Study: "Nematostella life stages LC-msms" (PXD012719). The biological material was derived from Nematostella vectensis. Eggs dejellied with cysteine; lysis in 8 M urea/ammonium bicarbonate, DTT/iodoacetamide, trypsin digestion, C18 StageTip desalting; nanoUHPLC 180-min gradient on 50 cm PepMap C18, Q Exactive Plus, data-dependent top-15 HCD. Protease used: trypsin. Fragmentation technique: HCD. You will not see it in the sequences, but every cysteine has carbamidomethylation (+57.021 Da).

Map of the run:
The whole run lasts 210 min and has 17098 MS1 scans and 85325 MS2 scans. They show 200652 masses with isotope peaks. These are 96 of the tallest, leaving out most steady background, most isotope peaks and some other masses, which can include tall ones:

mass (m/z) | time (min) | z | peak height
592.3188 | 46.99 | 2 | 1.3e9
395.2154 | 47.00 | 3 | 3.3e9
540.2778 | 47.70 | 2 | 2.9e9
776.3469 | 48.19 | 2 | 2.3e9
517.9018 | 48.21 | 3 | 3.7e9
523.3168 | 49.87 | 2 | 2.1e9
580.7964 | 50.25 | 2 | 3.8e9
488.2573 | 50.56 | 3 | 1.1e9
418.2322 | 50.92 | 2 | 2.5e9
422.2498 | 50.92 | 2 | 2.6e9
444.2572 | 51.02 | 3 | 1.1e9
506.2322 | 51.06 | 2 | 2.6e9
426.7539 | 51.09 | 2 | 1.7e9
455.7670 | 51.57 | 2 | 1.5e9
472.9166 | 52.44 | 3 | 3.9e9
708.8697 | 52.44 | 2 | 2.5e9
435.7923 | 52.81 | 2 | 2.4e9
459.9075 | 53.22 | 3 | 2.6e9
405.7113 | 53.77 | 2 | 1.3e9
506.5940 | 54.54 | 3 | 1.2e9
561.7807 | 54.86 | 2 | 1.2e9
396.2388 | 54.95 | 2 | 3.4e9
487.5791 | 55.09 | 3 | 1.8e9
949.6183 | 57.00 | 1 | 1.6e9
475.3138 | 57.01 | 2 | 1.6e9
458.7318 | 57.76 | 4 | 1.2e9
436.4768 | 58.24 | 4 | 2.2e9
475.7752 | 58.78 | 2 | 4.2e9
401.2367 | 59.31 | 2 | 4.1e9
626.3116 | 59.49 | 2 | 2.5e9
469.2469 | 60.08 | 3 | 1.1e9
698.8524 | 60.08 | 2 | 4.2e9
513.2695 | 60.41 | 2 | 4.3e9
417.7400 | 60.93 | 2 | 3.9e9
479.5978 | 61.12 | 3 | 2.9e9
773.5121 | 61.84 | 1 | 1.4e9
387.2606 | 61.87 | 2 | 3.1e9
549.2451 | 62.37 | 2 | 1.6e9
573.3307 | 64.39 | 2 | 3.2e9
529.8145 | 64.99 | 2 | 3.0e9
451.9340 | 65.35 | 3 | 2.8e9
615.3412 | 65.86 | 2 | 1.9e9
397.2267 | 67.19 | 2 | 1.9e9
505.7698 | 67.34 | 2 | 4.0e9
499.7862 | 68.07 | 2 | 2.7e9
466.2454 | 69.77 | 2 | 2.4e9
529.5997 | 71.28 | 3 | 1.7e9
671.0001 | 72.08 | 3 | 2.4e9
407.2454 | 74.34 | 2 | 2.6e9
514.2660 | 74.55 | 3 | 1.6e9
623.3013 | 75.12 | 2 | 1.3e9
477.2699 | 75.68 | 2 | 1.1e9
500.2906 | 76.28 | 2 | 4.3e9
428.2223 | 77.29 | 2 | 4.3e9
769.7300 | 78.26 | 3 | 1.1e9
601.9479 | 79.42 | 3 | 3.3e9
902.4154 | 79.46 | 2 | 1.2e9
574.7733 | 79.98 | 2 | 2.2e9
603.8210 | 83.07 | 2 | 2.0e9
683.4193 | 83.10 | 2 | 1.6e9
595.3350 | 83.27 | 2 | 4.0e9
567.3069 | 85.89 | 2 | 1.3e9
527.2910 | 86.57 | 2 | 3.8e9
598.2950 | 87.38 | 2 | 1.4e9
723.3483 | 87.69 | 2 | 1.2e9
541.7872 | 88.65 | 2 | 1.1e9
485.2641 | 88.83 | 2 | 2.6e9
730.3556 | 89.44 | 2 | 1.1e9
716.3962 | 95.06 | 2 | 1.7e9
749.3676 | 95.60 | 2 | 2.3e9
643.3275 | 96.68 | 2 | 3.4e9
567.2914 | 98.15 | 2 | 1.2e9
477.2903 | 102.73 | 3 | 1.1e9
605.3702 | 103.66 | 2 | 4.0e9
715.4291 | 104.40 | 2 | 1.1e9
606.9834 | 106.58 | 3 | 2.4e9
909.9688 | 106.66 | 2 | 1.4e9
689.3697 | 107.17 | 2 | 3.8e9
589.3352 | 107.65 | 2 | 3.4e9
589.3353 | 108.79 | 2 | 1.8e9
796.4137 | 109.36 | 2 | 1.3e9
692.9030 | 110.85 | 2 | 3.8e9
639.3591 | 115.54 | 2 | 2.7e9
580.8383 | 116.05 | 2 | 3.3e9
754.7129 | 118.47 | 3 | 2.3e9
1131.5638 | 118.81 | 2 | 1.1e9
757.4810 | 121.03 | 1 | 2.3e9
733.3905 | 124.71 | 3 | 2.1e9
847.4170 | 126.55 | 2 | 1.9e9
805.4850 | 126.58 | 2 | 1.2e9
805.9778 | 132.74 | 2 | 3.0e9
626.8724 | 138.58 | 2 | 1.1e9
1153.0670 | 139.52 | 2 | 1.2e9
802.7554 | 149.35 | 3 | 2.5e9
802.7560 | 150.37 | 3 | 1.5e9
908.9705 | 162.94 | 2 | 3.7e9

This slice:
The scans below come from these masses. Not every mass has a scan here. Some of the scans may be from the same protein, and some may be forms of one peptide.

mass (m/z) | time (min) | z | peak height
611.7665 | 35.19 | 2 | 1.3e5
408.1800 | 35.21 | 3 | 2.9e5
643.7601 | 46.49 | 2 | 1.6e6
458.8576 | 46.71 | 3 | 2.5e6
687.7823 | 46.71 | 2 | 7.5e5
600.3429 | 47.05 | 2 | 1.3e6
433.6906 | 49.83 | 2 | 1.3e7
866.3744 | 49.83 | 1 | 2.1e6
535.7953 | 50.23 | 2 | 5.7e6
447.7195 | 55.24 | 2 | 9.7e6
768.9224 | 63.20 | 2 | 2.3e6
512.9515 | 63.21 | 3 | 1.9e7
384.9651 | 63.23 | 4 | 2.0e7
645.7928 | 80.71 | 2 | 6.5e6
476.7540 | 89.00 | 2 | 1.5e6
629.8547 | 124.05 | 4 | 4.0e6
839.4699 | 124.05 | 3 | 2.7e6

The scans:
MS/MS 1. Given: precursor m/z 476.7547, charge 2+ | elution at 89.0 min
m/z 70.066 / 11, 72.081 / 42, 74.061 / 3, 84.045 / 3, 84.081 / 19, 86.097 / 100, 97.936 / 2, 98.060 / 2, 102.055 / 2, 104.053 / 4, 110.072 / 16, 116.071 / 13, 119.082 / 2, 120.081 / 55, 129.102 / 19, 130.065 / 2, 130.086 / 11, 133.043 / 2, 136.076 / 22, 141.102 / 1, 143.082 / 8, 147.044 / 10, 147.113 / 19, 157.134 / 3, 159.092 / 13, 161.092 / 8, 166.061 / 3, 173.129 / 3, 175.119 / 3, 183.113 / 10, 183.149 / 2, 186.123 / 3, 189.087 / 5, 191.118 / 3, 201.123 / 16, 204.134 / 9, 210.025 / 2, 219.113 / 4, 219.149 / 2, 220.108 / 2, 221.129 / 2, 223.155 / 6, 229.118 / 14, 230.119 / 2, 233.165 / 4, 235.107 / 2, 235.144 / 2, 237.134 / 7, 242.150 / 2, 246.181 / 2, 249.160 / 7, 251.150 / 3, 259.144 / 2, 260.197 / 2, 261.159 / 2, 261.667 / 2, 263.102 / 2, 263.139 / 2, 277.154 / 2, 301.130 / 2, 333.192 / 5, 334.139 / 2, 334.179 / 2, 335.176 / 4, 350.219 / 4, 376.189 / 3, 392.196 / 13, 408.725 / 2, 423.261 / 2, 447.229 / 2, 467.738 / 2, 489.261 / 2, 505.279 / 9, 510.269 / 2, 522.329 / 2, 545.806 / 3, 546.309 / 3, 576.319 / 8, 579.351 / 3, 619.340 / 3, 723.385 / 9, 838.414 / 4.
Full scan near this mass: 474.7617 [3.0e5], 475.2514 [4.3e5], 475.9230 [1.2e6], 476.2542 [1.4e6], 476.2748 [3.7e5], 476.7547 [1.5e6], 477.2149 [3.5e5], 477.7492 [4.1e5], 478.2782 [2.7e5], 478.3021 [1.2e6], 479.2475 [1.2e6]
Proposed peptide: LDFALGMGK as its M+1 isotope
Reliability: very high
Protein: Pyruvate kinase (NEMVEDRAFT_v1g157664, A7RER9)
Labelled peaks: 147.113 is y1, 204.134 is y2, 335.176 is y3, 392.196 is y4, 505.279 is y5, 576.319 is y6, 723.385 is y7, 838.414 is y8, 229.118 is b2, 376.189 is b3, 447.229 is b4, 129.102 is y1-H2O, 130.086 is y1-NH3, 186.123 is y2-H2O, 201.123 is a2, 467.738 is parent-NH3²⁺, 191.118 is FA-CO internal, 219.113 is FA internal, 235.107 is DF-CO internal, 242.150 is ALG internal, 263.102 is DF internal, 334.139 is DFA internal, 84.081 is immonium K-NH3, 86.097 is immonium L/I, 104.053 is immonium M, 120.081 is immonium F

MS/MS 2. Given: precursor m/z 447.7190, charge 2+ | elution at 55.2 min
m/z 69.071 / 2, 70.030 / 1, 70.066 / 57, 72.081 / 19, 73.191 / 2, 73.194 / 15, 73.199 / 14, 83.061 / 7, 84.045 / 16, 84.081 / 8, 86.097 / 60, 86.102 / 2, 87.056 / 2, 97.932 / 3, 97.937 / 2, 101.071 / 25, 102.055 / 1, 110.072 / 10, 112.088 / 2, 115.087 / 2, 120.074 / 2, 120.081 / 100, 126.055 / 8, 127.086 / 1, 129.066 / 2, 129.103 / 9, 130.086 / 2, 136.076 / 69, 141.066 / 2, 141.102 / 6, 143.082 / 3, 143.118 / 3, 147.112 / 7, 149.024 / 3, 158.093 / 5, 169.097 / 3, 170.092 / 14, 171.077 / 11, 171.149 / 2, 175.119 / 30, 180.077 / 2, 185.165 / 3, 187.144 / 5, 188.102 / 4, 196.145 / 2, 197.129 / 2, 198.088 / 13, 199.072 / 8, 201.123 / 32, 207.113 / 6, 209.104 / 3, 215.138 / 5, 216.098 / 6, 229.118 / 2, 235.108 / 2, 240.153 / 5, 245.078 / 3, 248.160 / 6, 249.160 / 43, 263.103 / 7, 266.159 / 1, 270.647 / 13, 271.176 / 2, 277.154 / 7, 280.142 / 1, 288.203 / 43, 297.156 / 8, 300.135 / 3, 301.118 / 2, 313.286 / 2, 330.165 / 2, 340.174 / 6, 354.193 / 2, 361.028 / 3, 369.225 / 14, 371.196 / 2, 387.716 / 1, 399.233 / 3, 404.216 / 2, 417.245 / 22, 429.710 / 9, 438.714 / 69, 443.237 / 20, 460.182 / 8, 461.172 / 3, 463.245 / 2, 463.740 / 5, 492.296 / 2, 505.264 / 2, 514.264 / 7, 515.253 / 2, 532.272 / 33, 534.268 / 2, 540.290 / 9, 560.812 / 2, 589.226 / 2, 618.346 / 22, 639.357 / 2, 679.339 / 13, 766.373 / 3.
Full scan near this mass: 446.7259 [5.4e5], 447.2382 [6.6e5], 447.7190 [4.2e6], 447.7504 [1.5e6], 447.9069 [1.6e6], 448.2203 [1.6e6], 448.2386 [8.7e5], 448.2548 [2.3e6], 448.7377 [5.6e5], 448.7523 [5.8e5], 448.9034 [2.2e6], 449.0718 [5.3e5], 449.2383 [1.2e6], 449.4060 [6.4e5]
Proposed peptide: QSFDELR
Reliability: very high
Protein: Pyruvate kinase (NEMVEDRAFT_v1g157664, A7RER9)
Labelled peaks: 175.119 is y1, 288.203 is y2, 417.245 is y3, 532.272 is y4, 679.339 is y5, 340.174 is y5²⁺, 766.373 is y6, 216.098 is b2, 158.093 is y1-NH3, 271.176 is y2-NH3, 399.233 is y3-H2O, 514.264 is y4-H2O, 198.088 is b2-H2O, 199.072 is b2-NH3, 460.182 is b4-H2O, 589.226 is b5-H2O, 101.071 is a1, 188.102 is a2, 438.714 is parent-H2O²⁺, 207.113 is SF-CO internal, 235.108 is SF internal, 245.078 is DE internal, 263.103 is FD internal, 84.045 is immonium E-H2O, 86.097 is immonium L/I, 102.055 is immonium E, 112.088 is immonium R-NH3, 120.081 is immonium F

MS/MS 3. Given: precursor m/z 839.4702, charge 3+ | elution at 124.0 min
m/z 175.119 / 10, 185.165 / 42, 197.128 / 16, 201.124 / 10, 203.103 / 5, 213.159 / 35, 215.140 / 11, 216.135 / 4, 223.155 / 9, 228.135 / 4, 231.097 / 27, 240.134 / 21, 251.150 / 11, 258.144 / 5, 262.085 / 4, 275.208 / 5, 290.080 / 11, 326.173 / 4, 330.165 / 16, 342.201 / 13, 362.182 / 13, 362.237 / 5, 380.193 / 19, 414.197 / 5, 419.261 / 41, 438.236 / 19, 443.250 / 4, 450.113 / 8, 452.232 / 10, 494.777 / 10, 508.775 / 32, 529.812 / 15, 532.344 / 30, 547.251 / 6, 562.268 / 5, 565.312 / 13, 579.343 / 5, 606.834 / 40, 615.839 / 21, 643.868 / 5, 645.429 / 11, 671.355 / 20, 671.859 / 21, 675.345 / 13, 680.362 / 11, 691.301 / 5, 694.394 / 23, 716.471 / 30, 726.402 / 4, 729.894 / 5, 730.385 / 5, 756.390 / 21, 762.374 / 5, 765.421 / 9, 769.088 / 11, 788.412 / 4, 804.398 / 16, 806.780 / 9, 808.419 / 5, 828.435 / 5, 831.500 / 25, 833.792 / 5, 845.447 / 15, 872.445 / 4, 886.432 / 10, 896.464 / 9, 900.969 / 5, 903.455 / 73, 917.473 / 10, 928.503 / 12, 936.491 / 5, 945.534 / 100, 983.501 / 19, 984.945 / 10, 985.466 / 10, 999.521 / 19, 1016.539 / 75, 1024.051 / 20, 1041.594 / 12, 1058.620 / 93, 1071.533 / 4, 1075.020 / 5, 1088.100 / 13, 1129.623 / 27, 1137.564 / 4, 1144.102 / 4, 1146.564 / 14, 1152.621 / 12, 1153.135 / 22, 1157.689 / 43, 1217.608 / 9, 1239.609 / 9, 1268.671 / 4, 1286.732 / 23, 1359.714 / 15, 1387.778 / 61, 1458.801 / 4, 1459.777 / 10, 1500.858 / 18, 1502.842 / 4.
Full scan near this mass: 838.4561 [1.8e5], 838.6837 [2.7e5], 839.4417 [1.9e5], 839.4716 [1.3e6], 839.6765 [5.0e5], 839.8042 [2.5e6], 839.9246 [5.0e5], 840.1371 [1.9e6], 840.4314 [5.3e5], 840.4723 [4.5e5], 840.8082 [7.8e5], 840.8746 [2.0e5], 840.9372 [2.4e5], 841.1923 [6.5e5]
Proposed peptide: VLEKGDNFLITEVLNDALLGSKK
Reliability: very high
Protein: Pyruvate kinase (NEMVEDRAFT_v1g157664, A7RER9)
Labelled peaks: 275.208 is y2, 362.237 is y3, 419.261 is y4, 532.344 is y5, 645.429 is y6, 716.471 is y7, 831.500 is y8, 945.534 is y9, 1058.620 is y10, 529.812 is y10²⁺, 1157.689 is y11, 579.343 is y11²⁺, 1286.732 is y12, 643.868 is y12²⁺, 1387.778 is y13, 694.394 is y13²⁺, 1500.858 is y14, 1024.051 is y19²⁺, 1088.100 is y20²⁺, 1152.621 is y21²⁺, 213.159 is b2, 342.201 is b3, 756.390 is b7, 903.455 is b8, 452.232 is b8²⁺, 1016.539 is b9, 508.775 is b9²⁺, 1129.623 is b10, 565.312 is b10²⁺, 615.839 is b11²⁺, 1359.714 is b12, 680.362 is b12²⁺, 729.894 is b13²⁺, 900.969 is b16²⁺, 936.491 is b17²⁺, 928.503 is y9-NH3, 1041.594 is y10-NH3, 1144.102 is y21-NH3²⁺, 886.432 is b8-NH3, 999.521 is b9-NH3, 606.834 is b11-H2O²⁺, 671.355 is b12-H2O²⁺, 185.165 is a2, 833.792 is parent-NH3³⁺, 197.128 is IT-H2O internal, 203.103 is TE-CO internal, 215.140 is IT internal, 216.135 is SK internal, 228.135 is LN internal, 231.097 is TE internal, 240.134 is EK-H2O internal, 258.144 is EK internal, 330.165 is TEV internal, 414.197 is LNDA internal, 443.250 is ITEV internal, 671.859 is b12-H2O²⁺ isotope

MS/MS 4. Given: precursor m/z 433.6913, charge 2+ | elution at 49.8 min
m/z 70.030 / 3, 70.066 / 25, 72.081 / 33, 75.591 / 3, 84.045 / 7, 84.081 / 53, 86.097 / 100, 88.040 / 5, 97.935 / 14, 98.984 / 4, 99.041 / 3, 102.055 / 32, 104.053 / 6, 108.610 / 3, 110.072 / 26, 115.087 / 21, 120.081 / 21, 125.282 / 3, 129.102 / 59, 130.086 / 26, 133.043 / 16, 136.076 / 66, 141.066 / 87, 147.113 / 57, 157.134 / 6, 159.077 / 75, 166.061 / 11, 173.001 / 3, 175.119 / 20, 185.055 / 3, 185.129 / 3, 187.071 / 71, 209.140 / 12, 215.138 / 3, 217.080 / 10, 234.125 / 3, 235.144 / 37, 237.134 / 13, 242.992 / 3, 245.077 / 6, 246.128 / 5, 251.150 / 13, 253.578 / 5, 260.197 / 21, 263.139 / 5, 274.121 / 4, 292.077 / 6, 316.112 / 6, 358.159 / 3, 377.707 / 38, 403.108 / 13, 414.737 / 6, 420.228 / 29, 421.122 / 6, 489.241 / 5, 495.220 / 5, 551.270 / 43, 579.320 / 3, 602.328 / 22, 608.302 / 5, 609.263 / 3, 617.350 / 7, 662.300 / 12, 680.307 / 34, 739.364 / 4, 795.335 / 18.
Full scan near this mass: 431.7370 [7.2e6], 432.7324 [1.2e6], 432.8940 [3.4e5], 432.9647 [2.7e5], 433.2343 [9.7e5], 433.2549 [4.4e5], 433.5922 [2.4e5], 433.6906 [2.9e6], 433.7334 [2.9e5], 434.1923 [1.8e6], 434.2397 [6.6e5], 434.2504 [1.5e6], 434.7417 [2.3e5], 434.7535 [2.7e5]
Proposed peptide: ADEMCLK
Reliability: very high
Protein: ShKT domain-containing protein (NEMVEDRAFT_v1g238243, A7RH73)
Labelled peaks: 147.113 is y1, 260.197 is y2, 420.228 is y3, 551.270 is y4, 680.307 is y5, 795.335 is y6, 187.071 is b2, 316.112 is b3, 129.102 is y1-H2O, 130.086 is y1-NH3, 662.300 is y5-H2O, 159.077 is a2, 403.108 is EMC-H2O internal, 421.122 is EMC internal, 84.045 is immonium E-H2O, 84.081 is immonium K-NH3, 86.097 is immonium L/I, 88.040 is immonium D, 102.055 is immonium E, 104.053 is immonium M, 133.043 is immonium C(cam)

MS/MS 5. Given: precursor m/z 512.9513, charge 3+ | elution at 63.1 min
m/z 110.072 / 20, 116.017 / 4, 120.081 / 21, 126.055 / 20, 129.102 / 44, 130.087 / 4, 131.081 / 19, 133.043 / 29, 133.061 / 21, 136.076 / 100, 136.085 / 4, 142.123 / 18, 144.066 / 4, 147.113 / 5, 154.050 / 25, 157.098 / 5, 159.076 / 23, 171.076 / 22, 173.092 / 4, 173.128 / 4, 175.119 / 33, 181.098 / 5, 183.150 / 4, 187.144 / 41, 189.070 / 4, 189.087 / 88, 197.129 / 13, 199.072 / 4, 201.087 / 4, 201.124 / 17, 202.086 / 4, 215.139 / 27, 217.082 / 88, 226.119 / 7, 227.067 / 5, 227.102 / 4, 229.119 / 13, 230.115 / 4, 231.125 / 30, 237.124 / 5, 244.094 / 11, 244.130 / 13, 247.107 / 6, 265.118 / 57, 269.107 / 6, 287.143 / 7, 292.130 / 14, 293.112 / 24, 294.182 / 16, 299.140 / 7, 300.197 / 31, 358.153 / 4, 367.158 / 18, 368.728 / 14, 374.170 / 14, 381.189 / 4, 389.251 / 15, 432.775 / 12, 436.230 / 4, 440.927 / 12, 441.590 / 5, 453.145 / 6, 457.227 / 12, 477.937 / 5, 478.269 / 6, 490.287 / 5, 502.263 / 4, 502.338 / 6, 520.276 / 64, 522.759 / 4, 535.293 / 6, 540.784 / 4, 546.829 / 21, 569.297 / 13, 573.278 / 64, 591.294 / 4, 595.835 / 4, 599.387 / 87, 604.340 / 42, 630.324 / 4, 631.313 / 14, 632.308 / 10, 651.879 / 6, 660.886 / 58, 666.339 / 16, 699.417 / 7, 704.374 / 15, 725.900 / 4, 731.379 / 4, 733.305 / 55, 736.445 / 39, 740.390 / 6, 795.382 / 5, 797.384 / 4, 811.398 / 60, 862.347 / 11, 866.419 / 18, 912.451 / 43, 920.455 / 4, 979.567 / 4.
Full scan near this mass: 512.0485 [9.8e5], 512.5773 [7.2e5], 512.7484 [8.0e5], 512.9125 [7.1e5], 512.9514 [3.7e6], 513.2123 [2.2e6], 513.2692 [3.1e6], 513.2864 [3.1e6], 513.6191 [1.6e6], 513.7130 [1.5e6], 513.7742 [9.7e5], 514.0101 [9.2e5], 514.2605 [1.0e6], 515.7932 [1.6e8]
Proposed peptide: SELDIDKHPLTIR
Reliability: very high
Protein: Pyruvate kinase (NEMVEDRAFT_v1g157664, A7RER9)
Labelled peaks: 175.119 is y1, 389.251 is y3, 502.338 is y4, 599.387 is y5, 300.197 is y5²⁺, 736.445 is y6, 368.728 is y6²⁺, 432.775 is y7²⁺, 979.567 is y8, 490.287 is y8²⁺, 546.829 is y9²⁺, 604.340 is y10²⁺, 660.886 is y11²⁺, 440.927 is y11³⁺, 217.082 is b2, 595.835 is y10-NH3²⁺, 651.879 is y11-H2O²⁺, 199.072 is b2-H2O, 920.455 is b8-H2O, 189.087 is a2, 381.189 is DKH internal, 457.227 is LDID internal, 110.072 is immonium H

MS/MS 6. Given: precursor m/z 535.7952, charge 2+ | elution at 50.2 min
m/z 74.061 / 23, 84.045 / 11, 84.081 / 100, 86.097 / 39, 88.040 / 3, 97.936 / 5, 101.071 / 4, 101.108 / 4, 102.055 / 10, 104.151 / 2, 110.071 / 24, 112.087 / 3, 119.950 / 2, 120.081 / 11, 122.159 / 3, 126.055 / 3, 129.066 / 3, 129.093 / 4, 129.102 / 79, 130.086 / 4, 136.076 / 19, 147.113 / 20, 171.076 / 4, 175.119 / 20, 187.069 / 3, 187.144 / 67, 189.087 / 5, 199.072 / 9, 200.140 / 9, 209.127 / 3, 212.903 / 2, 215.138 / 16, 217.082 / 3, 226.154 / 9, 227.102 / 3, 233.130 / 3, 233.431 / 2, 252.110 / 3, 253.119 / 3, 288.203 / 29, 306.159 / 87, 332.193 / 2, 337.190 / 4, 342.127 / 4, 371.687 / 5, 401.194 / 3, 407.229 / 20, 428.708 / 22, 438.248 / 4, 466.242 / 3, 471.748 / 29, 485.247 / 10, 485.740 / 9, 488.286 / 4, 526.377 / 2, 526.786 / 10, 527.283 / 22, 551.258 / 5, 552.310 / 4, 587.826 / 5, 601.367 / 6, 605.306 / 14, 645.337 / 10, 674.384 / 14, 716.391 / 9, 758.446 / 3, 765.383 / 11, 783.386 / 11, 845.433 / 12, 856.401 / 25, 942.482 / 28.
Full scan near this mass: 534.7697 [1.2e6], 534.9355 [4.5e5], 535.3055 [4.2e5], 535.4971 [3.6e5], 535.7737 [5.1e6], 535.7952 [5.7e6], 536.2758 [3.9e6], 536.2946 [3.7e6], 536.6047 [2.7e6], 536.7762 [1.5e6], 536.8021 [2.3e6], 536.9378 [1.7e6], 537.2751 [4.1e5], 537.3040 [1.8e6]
Proposed peptide: KPEDIAEIR
Reliability: very high
Protein: Pyruvate kinase (NEMVEDRAFT_v1g157664, A7RER9)
Labelled peaks: 175.119 is y1, 288.203 is y2, 488.286 is y4, 601.367 is y5, 716.391 is y6, 845.433 is y7, 942.482 is y8, 471.748 is y8²⁺, 226.154 is b2, 783.386 is b7, 209.127 is b2-NH3, 337.190 is b3-H2O, 227.102 is b4-NH3²⁺, 765.383 is b7-H2O, 101.108 is a1, 526.786 is parent-H2O²⁺, 527.283 is parent-NH3²⁺, 342.127 is PED internal, 84.045 is immonium E-H2O, 84.081 is immonium K-NH3, 86.097 is immonium L/I, 88.040 is immonium D, 102.055 is immonium E, 112.087 is immonium R-NH3

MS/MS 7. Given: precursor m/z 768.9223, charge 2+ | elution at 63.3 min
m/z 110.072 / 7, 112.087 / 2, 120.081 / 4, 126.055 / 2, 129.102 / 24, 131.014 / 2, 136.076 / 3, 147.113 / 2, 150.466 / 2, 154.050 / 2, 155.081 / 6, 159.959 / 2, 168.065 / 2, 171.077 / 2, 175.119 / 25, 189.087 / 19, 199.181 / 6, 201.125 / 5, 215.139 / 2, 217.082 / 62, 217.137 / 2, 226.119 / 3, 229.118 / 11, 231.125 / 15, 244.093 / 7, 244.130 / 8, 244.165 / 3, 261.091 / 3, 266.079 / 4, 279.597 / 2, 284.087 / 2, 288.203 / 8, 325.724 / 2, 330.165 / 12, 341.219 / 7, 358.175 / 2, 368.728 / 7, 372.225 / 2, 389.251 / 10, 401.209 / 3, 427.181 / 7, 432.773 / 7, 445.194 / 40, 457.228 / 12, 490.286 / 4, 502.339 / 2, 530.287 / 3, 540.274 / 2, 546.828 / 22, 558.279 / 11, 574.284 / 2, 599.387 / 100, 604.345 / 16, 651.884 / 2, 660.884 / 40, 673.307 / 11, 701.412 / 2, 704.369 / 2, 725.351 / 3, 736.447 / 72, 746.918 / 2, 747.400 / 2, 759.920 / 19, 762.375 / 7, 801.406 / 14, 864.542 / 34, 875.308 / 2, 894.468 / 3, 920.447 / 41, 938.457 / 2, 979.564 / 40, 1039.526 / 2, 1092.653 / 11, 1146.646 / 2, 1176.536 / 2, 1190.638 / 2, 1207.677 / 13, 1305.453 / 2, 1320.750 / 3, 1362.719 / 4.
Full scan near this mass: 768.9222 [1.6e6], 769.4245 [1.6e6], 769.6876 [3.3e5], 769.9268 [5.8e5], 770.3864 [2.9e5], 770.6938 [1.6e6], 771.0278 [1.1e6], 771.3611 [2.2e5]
Same neutral mass as scan 5, at another charge and at about the same time. Recurring here: scan 5's y6, y6²⁺, y7²⁺, y8, y8²⁺, y9²⁺, y10²⁺ and y11²⁺.
Proposed peptide: SELDIDKHPLTIR
Reliability: very high
Protein: Pyruvate kinase (NEMVEDRAFT_v1g157664, A7RER9)
Labelled peaks: 175.119 is y1, 288.203 is y2, 389.251 is y3, 502.339 is y4, 599.387 is y5, 736.447 is y6, 368.728 is y6²⁺, 864.542 is y7, 432.773 is y7²⁺, 979.564 is y8, 490.286 is y8²⁺, 1092.653 is y9, 546.828 is y9²⁺, 1207.677 is y10, 604.345 is y10²⁺, 1320.750 is y11, 660.884 is y11²⁺, 217.082 is b2, 330.165 is b3, 445.194 is b4, 558.279 is b5, 673.307 is b6, 801.406 is b7, 401.209 is b7²⁺, 938.457 is b8, 1362.719 is b12, 372.225 is y3-NH3, 1190.638 is y10-NH3, 651.884 is y11-H2O²⁺, 427.181 is b4-H2O, 540.274 is b5-H2O, 920.447 is b8-H2O, 189.087 is a2, 759.920 is parent-H2O²⁺, 201.125 is LD-CO internal, 215.139 is LT internal, 229.118 is LD internal, 244.130 is DK internal, 457.228 is LDID internal, 110.072 is immonium H, 112.087 is immonium R-NH3

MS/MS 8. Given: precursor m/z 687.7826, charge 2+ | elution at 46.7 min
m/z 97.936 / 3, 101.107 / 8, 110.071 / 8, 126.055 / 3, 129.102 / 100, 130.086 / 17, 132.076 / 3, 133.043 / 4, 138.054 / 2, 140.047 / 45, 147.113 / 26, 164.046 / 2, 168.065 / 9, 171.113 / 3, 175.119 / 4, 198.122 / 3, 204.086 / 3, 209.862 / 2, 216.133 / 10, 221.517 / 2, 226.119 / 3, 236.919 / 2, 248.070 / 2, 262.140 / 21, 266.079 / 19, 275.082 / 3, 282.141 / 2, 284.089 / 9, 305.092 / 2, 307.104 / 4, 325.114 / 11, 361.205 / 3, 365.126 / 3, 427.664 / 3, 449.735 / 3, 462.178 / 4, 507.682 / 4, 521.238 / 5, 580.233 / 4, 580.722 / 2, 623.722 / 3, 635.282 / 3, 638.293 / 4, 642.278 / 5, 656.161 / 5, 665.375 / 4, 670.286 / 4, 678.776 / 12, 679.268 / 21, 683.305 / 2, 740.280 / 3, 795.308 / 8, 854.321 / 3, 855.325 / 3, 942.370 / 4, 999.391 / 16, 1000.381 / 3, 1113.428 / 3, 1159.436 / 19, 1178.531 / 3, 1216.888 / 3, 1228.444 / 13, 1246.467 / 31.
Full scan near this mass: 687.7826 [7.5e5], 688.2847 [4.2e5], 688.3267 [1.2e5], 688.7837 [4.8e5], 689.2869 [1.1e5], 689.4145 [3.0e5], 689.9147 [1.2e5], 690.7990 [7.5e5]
Proposed peptide: KSCGFCNCVDK
Reliability: very high
Protein: ShKT domain-containing protein (NEMVEDRAFT_v1g238243, A7RH73)
Labelled peaks: 147.113 is y1, 262.140 is y2, 361.205 is y3, 521.238 is y4, 635.282 is y5, 795.308 is y6, 942.370 is y7, 999.391 is y8, 1159.436 is y9, 1246.467 is y10, 216.133 is b2, 740.280 is b6, 854.321 is b7, 427.664 is b7²⁺, 507.682 is b8²⁺, 1113.428 is b9, 1228.444 is b10, 129.102 is y1-H2O, 130.086 is y1-NH3, 198.122 is b2-H2O, 101.107 is a1, 678.776 is parent-H2O²⁺, 679.268 is parent-NH3²⁺, 248.070 is SC internal, 275.082 is CN internal, 305.092 is SCG internal, 365.126 is CGF internal, 133.043 is immonium C(cam), 855.325 is b7 isotope

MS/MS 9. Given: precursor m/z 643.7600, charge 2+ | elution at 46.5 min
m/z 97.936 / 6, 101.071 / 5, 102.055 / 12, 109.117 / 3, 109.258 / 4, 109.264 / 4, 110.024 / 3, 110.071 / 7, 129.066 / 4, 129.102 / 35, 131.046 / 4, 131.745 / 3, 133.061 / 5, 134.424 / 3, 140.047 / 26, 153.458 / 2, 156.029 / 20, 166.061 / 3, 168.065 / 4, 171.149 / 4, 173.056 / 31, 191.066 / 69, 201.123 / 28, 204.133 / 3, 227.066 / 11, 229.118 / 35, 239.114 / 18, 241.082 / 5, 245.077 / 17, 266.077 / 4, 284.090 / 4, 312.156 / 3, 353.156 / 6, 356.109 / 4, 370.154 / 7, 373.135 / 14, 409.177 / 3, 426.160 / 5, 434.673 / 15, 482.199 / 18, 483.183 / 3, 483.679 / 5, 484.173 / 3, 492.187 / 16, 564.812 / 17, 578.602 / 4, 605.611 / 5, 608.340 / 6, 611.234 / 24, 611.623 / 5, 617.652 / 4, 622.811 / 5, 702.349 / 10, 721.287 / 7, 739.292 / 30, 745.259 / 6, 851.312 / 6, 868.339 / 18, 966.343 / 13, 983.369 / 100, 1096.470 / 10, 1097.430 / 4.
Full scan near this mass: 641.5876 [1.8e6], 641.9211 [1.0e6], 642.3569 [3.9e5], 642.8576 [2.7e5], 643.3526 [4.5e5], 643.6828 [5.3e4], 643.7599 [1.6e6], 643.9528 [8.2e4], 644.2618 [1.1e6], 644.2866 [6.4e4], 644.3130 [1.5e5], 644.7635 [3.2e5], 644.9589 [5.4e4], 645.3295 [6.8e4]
Proposed peptide: THNEEQEDIDG
Reliability: very high
Protein: Pyruvate kinase (NEMVEDRAFT_v1g157664, A7RER9)
Labelled peaks: 191.066 is y2, 239.114 is b2, 353.156 is b3, 482.199 is b4, 611.234 is b5, 739.292 is b6, 370.154 is b6²⁺, 868.339 is b7, 434.673 is b7²⁺, 983.369 is b8, 492.187 is b8²⁺, 173.056 is y2-H2O, 721.287 is b6-H2O, 851.312 is b7-NH3, 426.160 is b7-NH3²⁺, 966.343 is b8-NH3, 483.183 is b8-H2O²⁺, 483.679 is b8-NH3²⁺, 201.123 is DI-CO internal, 227.066 is ED-H2O internal, 229.118 is DI internal, 245.077 is ED internal, 373.135 is NEE internal, 101.071 is immonium Q, 102.055 is immonium E, 110.071 is immonium H

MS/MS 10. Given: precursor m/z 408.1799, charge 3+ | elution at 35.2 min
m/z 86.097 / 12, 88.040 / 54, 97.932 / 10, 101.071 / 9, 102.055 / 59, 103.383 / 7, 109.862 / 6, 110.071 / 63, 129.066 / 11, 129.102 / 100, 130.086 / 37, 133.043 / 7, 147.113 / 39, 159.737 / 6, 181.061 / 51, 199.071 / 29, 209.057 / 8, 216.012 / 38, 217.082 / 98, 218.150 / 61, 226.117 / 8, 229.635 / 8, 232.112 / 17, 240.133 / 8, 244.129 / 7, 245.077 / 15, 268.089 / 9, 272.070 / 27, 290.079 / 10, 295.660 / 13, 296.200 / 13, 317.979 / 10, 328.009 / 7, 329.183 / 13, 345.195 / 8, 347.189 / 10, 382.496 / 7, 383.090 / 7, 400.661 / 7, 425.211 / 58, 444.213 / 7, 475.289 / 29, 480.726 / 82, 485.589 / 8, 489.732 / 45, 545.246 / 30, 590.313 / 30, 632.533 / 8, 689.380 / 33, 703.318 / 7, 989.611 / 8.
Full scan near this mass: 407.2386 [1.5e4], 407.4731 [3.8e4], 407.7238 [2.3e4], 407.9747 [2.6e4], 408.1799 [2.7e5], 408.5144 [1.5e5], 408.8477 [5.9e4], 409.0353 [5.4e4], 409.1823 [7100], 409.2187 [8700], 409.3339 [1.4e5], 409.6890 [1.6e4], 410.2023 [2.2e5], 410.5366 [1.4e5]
Proposed peptide: DEECVDKEAK
Reliability: very high
Protein: ShKT domain-containing protein (NEMVEDRAFT_v1g238243, A7RH73)
Labelled peaks: 147.113 is y1, 218.150 is y2, 347.189 is y3, 475.289 is y4, 590.313 is y5, 295.660 is y5²⁺, 689.380 is y6, 345.195 is y6²⁺, 425.211 is y7²⁺, 489.732 is y8²⁺, 245.077 is b2, 129.102 is y1-H2O, 130.086 is y1-NH3, 329.183 is y3-H2O, 229.635 is y4-NH3²⁺, 480.726 is y8-H2O²⁺, 545.246 is y9-H2O²⁺, 88.040 is a1, 217.082 is a2, 244.129 is DK internal, 272.070 is EC-H2O internal, 290.079 is EC internal, 102.055 is immonium E, 133.043 is immonium C(cam)

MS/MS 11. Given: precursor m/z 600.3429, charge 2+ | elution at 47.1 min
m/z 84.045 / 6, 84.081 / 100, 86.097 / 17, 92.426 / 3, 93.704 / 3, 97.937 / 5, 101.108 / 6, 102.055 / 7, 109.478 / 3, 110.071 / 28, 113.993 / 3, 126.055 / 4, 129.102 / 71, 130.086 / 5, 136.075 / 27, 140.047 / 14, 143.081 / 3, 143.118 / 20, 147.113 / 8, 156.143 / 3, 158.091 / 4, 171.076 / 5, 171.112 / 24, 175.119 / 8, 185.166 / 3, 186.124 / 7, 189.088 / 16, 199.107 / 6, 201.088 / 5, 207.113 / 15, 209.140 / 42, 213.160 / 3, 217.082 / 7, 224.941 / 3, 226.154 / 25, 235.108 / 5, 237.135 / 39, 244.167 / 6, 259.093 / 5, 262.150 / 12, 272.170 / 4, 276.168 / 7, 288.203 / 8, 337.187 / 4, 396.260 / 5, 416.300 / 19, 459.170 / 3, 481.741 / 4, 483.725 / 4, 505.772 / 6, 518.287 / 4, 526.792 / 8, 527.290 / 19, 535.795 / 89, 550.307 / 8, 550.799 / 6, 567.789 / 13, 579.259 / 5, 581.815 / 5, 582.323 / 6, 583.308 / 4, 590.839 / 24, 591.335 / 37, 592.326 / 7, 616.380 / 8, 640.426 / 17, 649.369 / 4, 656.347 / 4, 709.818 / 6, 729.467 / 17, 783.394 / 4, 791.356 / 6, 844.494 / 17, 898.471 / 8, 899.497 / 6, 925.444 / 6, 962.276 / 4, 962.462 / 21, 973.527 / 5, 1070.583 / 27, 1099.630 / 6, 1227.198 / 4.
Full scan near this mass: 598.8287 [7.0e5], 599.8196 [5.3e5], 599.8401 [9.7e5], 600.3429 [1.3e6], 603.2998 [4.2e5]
Proposed peptide: KPEDIAEIRK as its M+1 isotope
Reliability: very high
Protein: Pyruvate kinase (NEMVEDRAFT_v1g157664, A7RER9)
Labelled peaks: 147.113 is y1, 416.300 is y3, 616.380 is y5, 729.467 is y6, 844.494 is y7, 973.527 is y8, 1070.583 is y9, 535.795 is y9²⁺, 226.154 is b2, 583.308 is b5, 783.394 is b7, 526.792 is b9²⁺, 129.102 is y1-H2O, 130.086 is y1-NH3, 527.290 is y9-NH3²⁺, 337.187 is b3-H2O, 518.287 is b9-NH3²⁺, 101.108 is a1, 590.839 is parent-H2O²⁺, 591.335 is parent-NH3²⁺, 84.045 is immonium E-H2O, 84.081 is immonium K-NH3, 86.097 is immonium L/I, 102.055 is immonium E

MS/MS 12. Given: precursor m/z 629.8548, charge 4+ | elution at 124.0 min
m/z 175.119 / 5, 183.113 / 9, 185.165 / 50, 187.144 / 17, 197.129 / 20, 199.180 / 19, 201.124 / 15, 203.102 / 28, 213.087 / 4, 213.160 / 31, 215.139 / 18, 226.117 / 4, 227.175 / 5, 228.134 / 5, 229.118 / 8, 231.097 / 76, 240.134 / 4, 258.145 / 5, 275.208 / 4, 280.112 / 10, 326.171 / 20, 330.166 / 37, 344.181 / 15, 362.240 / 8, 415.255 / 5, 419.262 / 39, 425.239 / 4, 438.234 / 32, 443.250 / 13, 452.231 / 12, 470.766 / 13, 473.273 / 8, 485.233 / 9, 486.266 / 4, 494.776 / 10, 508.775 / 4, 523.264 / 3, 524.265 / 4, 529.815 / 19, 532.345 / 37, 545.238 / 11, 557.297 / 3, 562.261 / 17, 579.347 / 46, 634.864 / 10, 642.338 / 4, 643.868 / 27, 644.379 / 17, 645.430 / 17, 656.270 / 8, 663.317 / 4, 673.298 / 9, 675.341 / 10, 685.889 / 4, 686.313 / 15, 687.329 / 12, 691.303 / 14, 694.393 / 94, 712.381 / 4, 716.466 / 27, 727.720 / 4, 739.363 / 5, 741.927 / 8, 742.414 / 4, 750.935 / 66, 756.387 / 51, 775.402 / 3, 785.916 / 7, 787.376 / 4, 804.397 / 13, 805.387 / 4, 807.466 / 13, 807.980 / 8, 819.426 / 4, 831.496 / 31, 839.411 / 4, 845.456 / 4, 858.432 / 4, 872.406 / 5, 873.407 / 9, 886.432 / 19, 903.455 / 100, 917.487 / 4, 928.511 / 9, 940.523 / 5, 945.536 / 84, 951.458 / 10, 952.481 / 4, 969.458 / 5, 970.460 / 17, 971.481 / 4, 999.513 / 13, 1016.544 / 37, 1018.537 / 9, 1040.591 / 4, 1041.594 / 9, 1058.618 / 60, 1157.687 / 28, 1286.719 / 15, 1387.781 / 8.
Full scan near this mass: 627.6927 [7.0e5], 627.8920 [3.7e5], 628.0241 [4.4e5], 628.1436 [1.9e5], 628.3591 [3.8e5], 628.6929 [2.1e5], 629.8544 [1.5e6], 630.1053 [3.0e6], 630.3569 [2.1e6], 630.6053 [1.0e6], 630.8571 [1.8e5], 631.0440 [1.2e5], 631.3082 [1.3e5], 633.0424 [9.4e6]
Same neutral mass as scan 3, in a different charge state and at about the same time. Recurring here: scan 3's y10, y10²⁺, y11, y11²⁺, y12, y12²⁺, y13 and y13²⁺.
Proposed peptide: VLEKGDNFLITEVLNDALLGSKK
Reliability: very high
Protein: Pyruvate kinase (NEMVEDRAFT_v1g157664, A7RER9)
Labelled peaks: 275.208 is y2, 362.240 is y3, 419.262 is y4, 532.345 is y5, 645.430 is y6, 716.466 is y7, 831.496 is y8, 945.536 is y9, 473.273 is y9²⁺, 1058.618 is y10, 529.815 is y10²⁺, 1157.687 is y11, 579.347 is y11²⁺, 1286.719 is y12, 643.868 is y12²⁺, 1387.781 is y13, 694.393 is y13²⁺, 750.935 is y14²⁺, 213.160 is b2, 642.338 is b6, 756.387 is b7, 903.455 is b8, 452.231 is b8²⁺, 1016.544 is b9, 508.775 is b9²⁺, 928.511 is y9-NH3, 1041.594 is y10-NH3, 634.864 is y12-H2O²⁺, 741.927 is y14-H2O²⁺, 742.414 is y14-NH3²⁺, 739.363 is b7-NH3, 886.432 is b8-NH3, 999.513 is b9-NH3, 185.165 is a2, 187.144 is IT-CO internal, 197.129 is IT-H2O internal, 199.180 is LI-CO internal, 201.124 is EV-CO internal, 203.102 is TE-CO internal, 213.087 is TE-H2O internal, 215.139 is IT internal, 227.175 is LI internal, 228.134 is LN internal, 229.118 is EV internal, 231.097 is TE internal, 240.134 is EK-H2O internal, 258.145 is EK internal, 326.171 is ITE-H2O internal, 330.166 is TEV internal, 344.181 is ITE internal, 443.250 is ITEV internal
Apparently also in the isolation window: DVVKDVFLPWYNAYR, charge 3, m/z 628.99; its peaks: 175.119 is y1, 523.264 is y4, 557.297 is b5, 872.406 is y6, 969.458 is y7

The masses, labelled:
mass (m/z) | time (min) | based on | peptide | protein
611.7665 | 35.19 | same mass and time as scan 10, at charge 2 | DEECVDKEAK | ShKT domain-containing protein (A7RH73)
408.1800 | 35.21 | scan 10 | DEECVDKEAK | ShKT domain-containing protein (A7RH73)
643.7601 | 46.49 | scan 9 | THNEEQEDIDG | Pyruvate kinase (A7RER9)
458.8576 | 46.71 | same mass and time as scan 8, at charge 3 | KSCGFCNCVDK | ShKT domain-containing protein (A7RH73)
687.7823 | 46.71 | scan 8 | KSCGFCNCVDK | ShKT domain-containing protein (A7RH73)
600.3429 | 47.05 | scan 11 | KPEDIAEIRK as its M+1 isotope | Pyruvate kinase (A7RER9)
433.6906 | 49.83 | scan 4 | ADEMCLK | ShKT domain-containing protein (A7RH73)
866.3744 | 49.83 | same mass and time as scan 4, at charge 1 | ADEMCLK | ShKT domain-containing protein (A7RH73)
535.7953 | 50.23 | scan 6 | KPEDIAEIR | Pyruvate kinase (A7RER9)
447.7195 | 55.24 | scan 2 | QSFDELR | Pyruvate kinase (A7RER9)
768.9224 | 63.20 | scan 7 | SELDIDKHPLTIR | Pyruvate kinase (A7RER9)
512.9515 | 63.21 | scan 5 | SELDIDKHPLTIR | Pyruvate kinase (A7RER9)
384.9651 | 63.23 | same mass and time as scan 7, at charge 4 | SELDIDKHPLTIR | Pyruvate kinase (A7RER9)
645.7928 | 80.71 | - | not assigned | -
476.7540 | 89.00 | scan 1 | LDFALGMGK as its M+1 isotope | Pyruvate kinase (A7RER9)
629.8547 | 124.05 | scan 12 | VLEKGDNFLITEVLNDALLGSKK | Pyruvate kinase (A7RER9)
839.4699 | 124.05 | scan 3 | VLEKGDNFLITEVLNDALLGSKK | Pyruvate kinase (A7RER9)

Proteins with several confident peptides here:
- Scans 1, 2, 3, 5, 6, 7, 9, 11 and 12: 7 peptides of Pyruvate kinase (NEMVEDRAFT_v1g157664, A7RER9). These scans cover residues 34-46, 180-202, 242-251, 388-394, 485-493 and 546-556 of its 556 residues.
- Scans 4, 8 and 10: 3 peptides of ShKT domain-containing protein (NEMVEDRAFT_v1g238243, A7RH73). These scans cover residues 24-33, 42-48 and 59-69 of its 107 residues.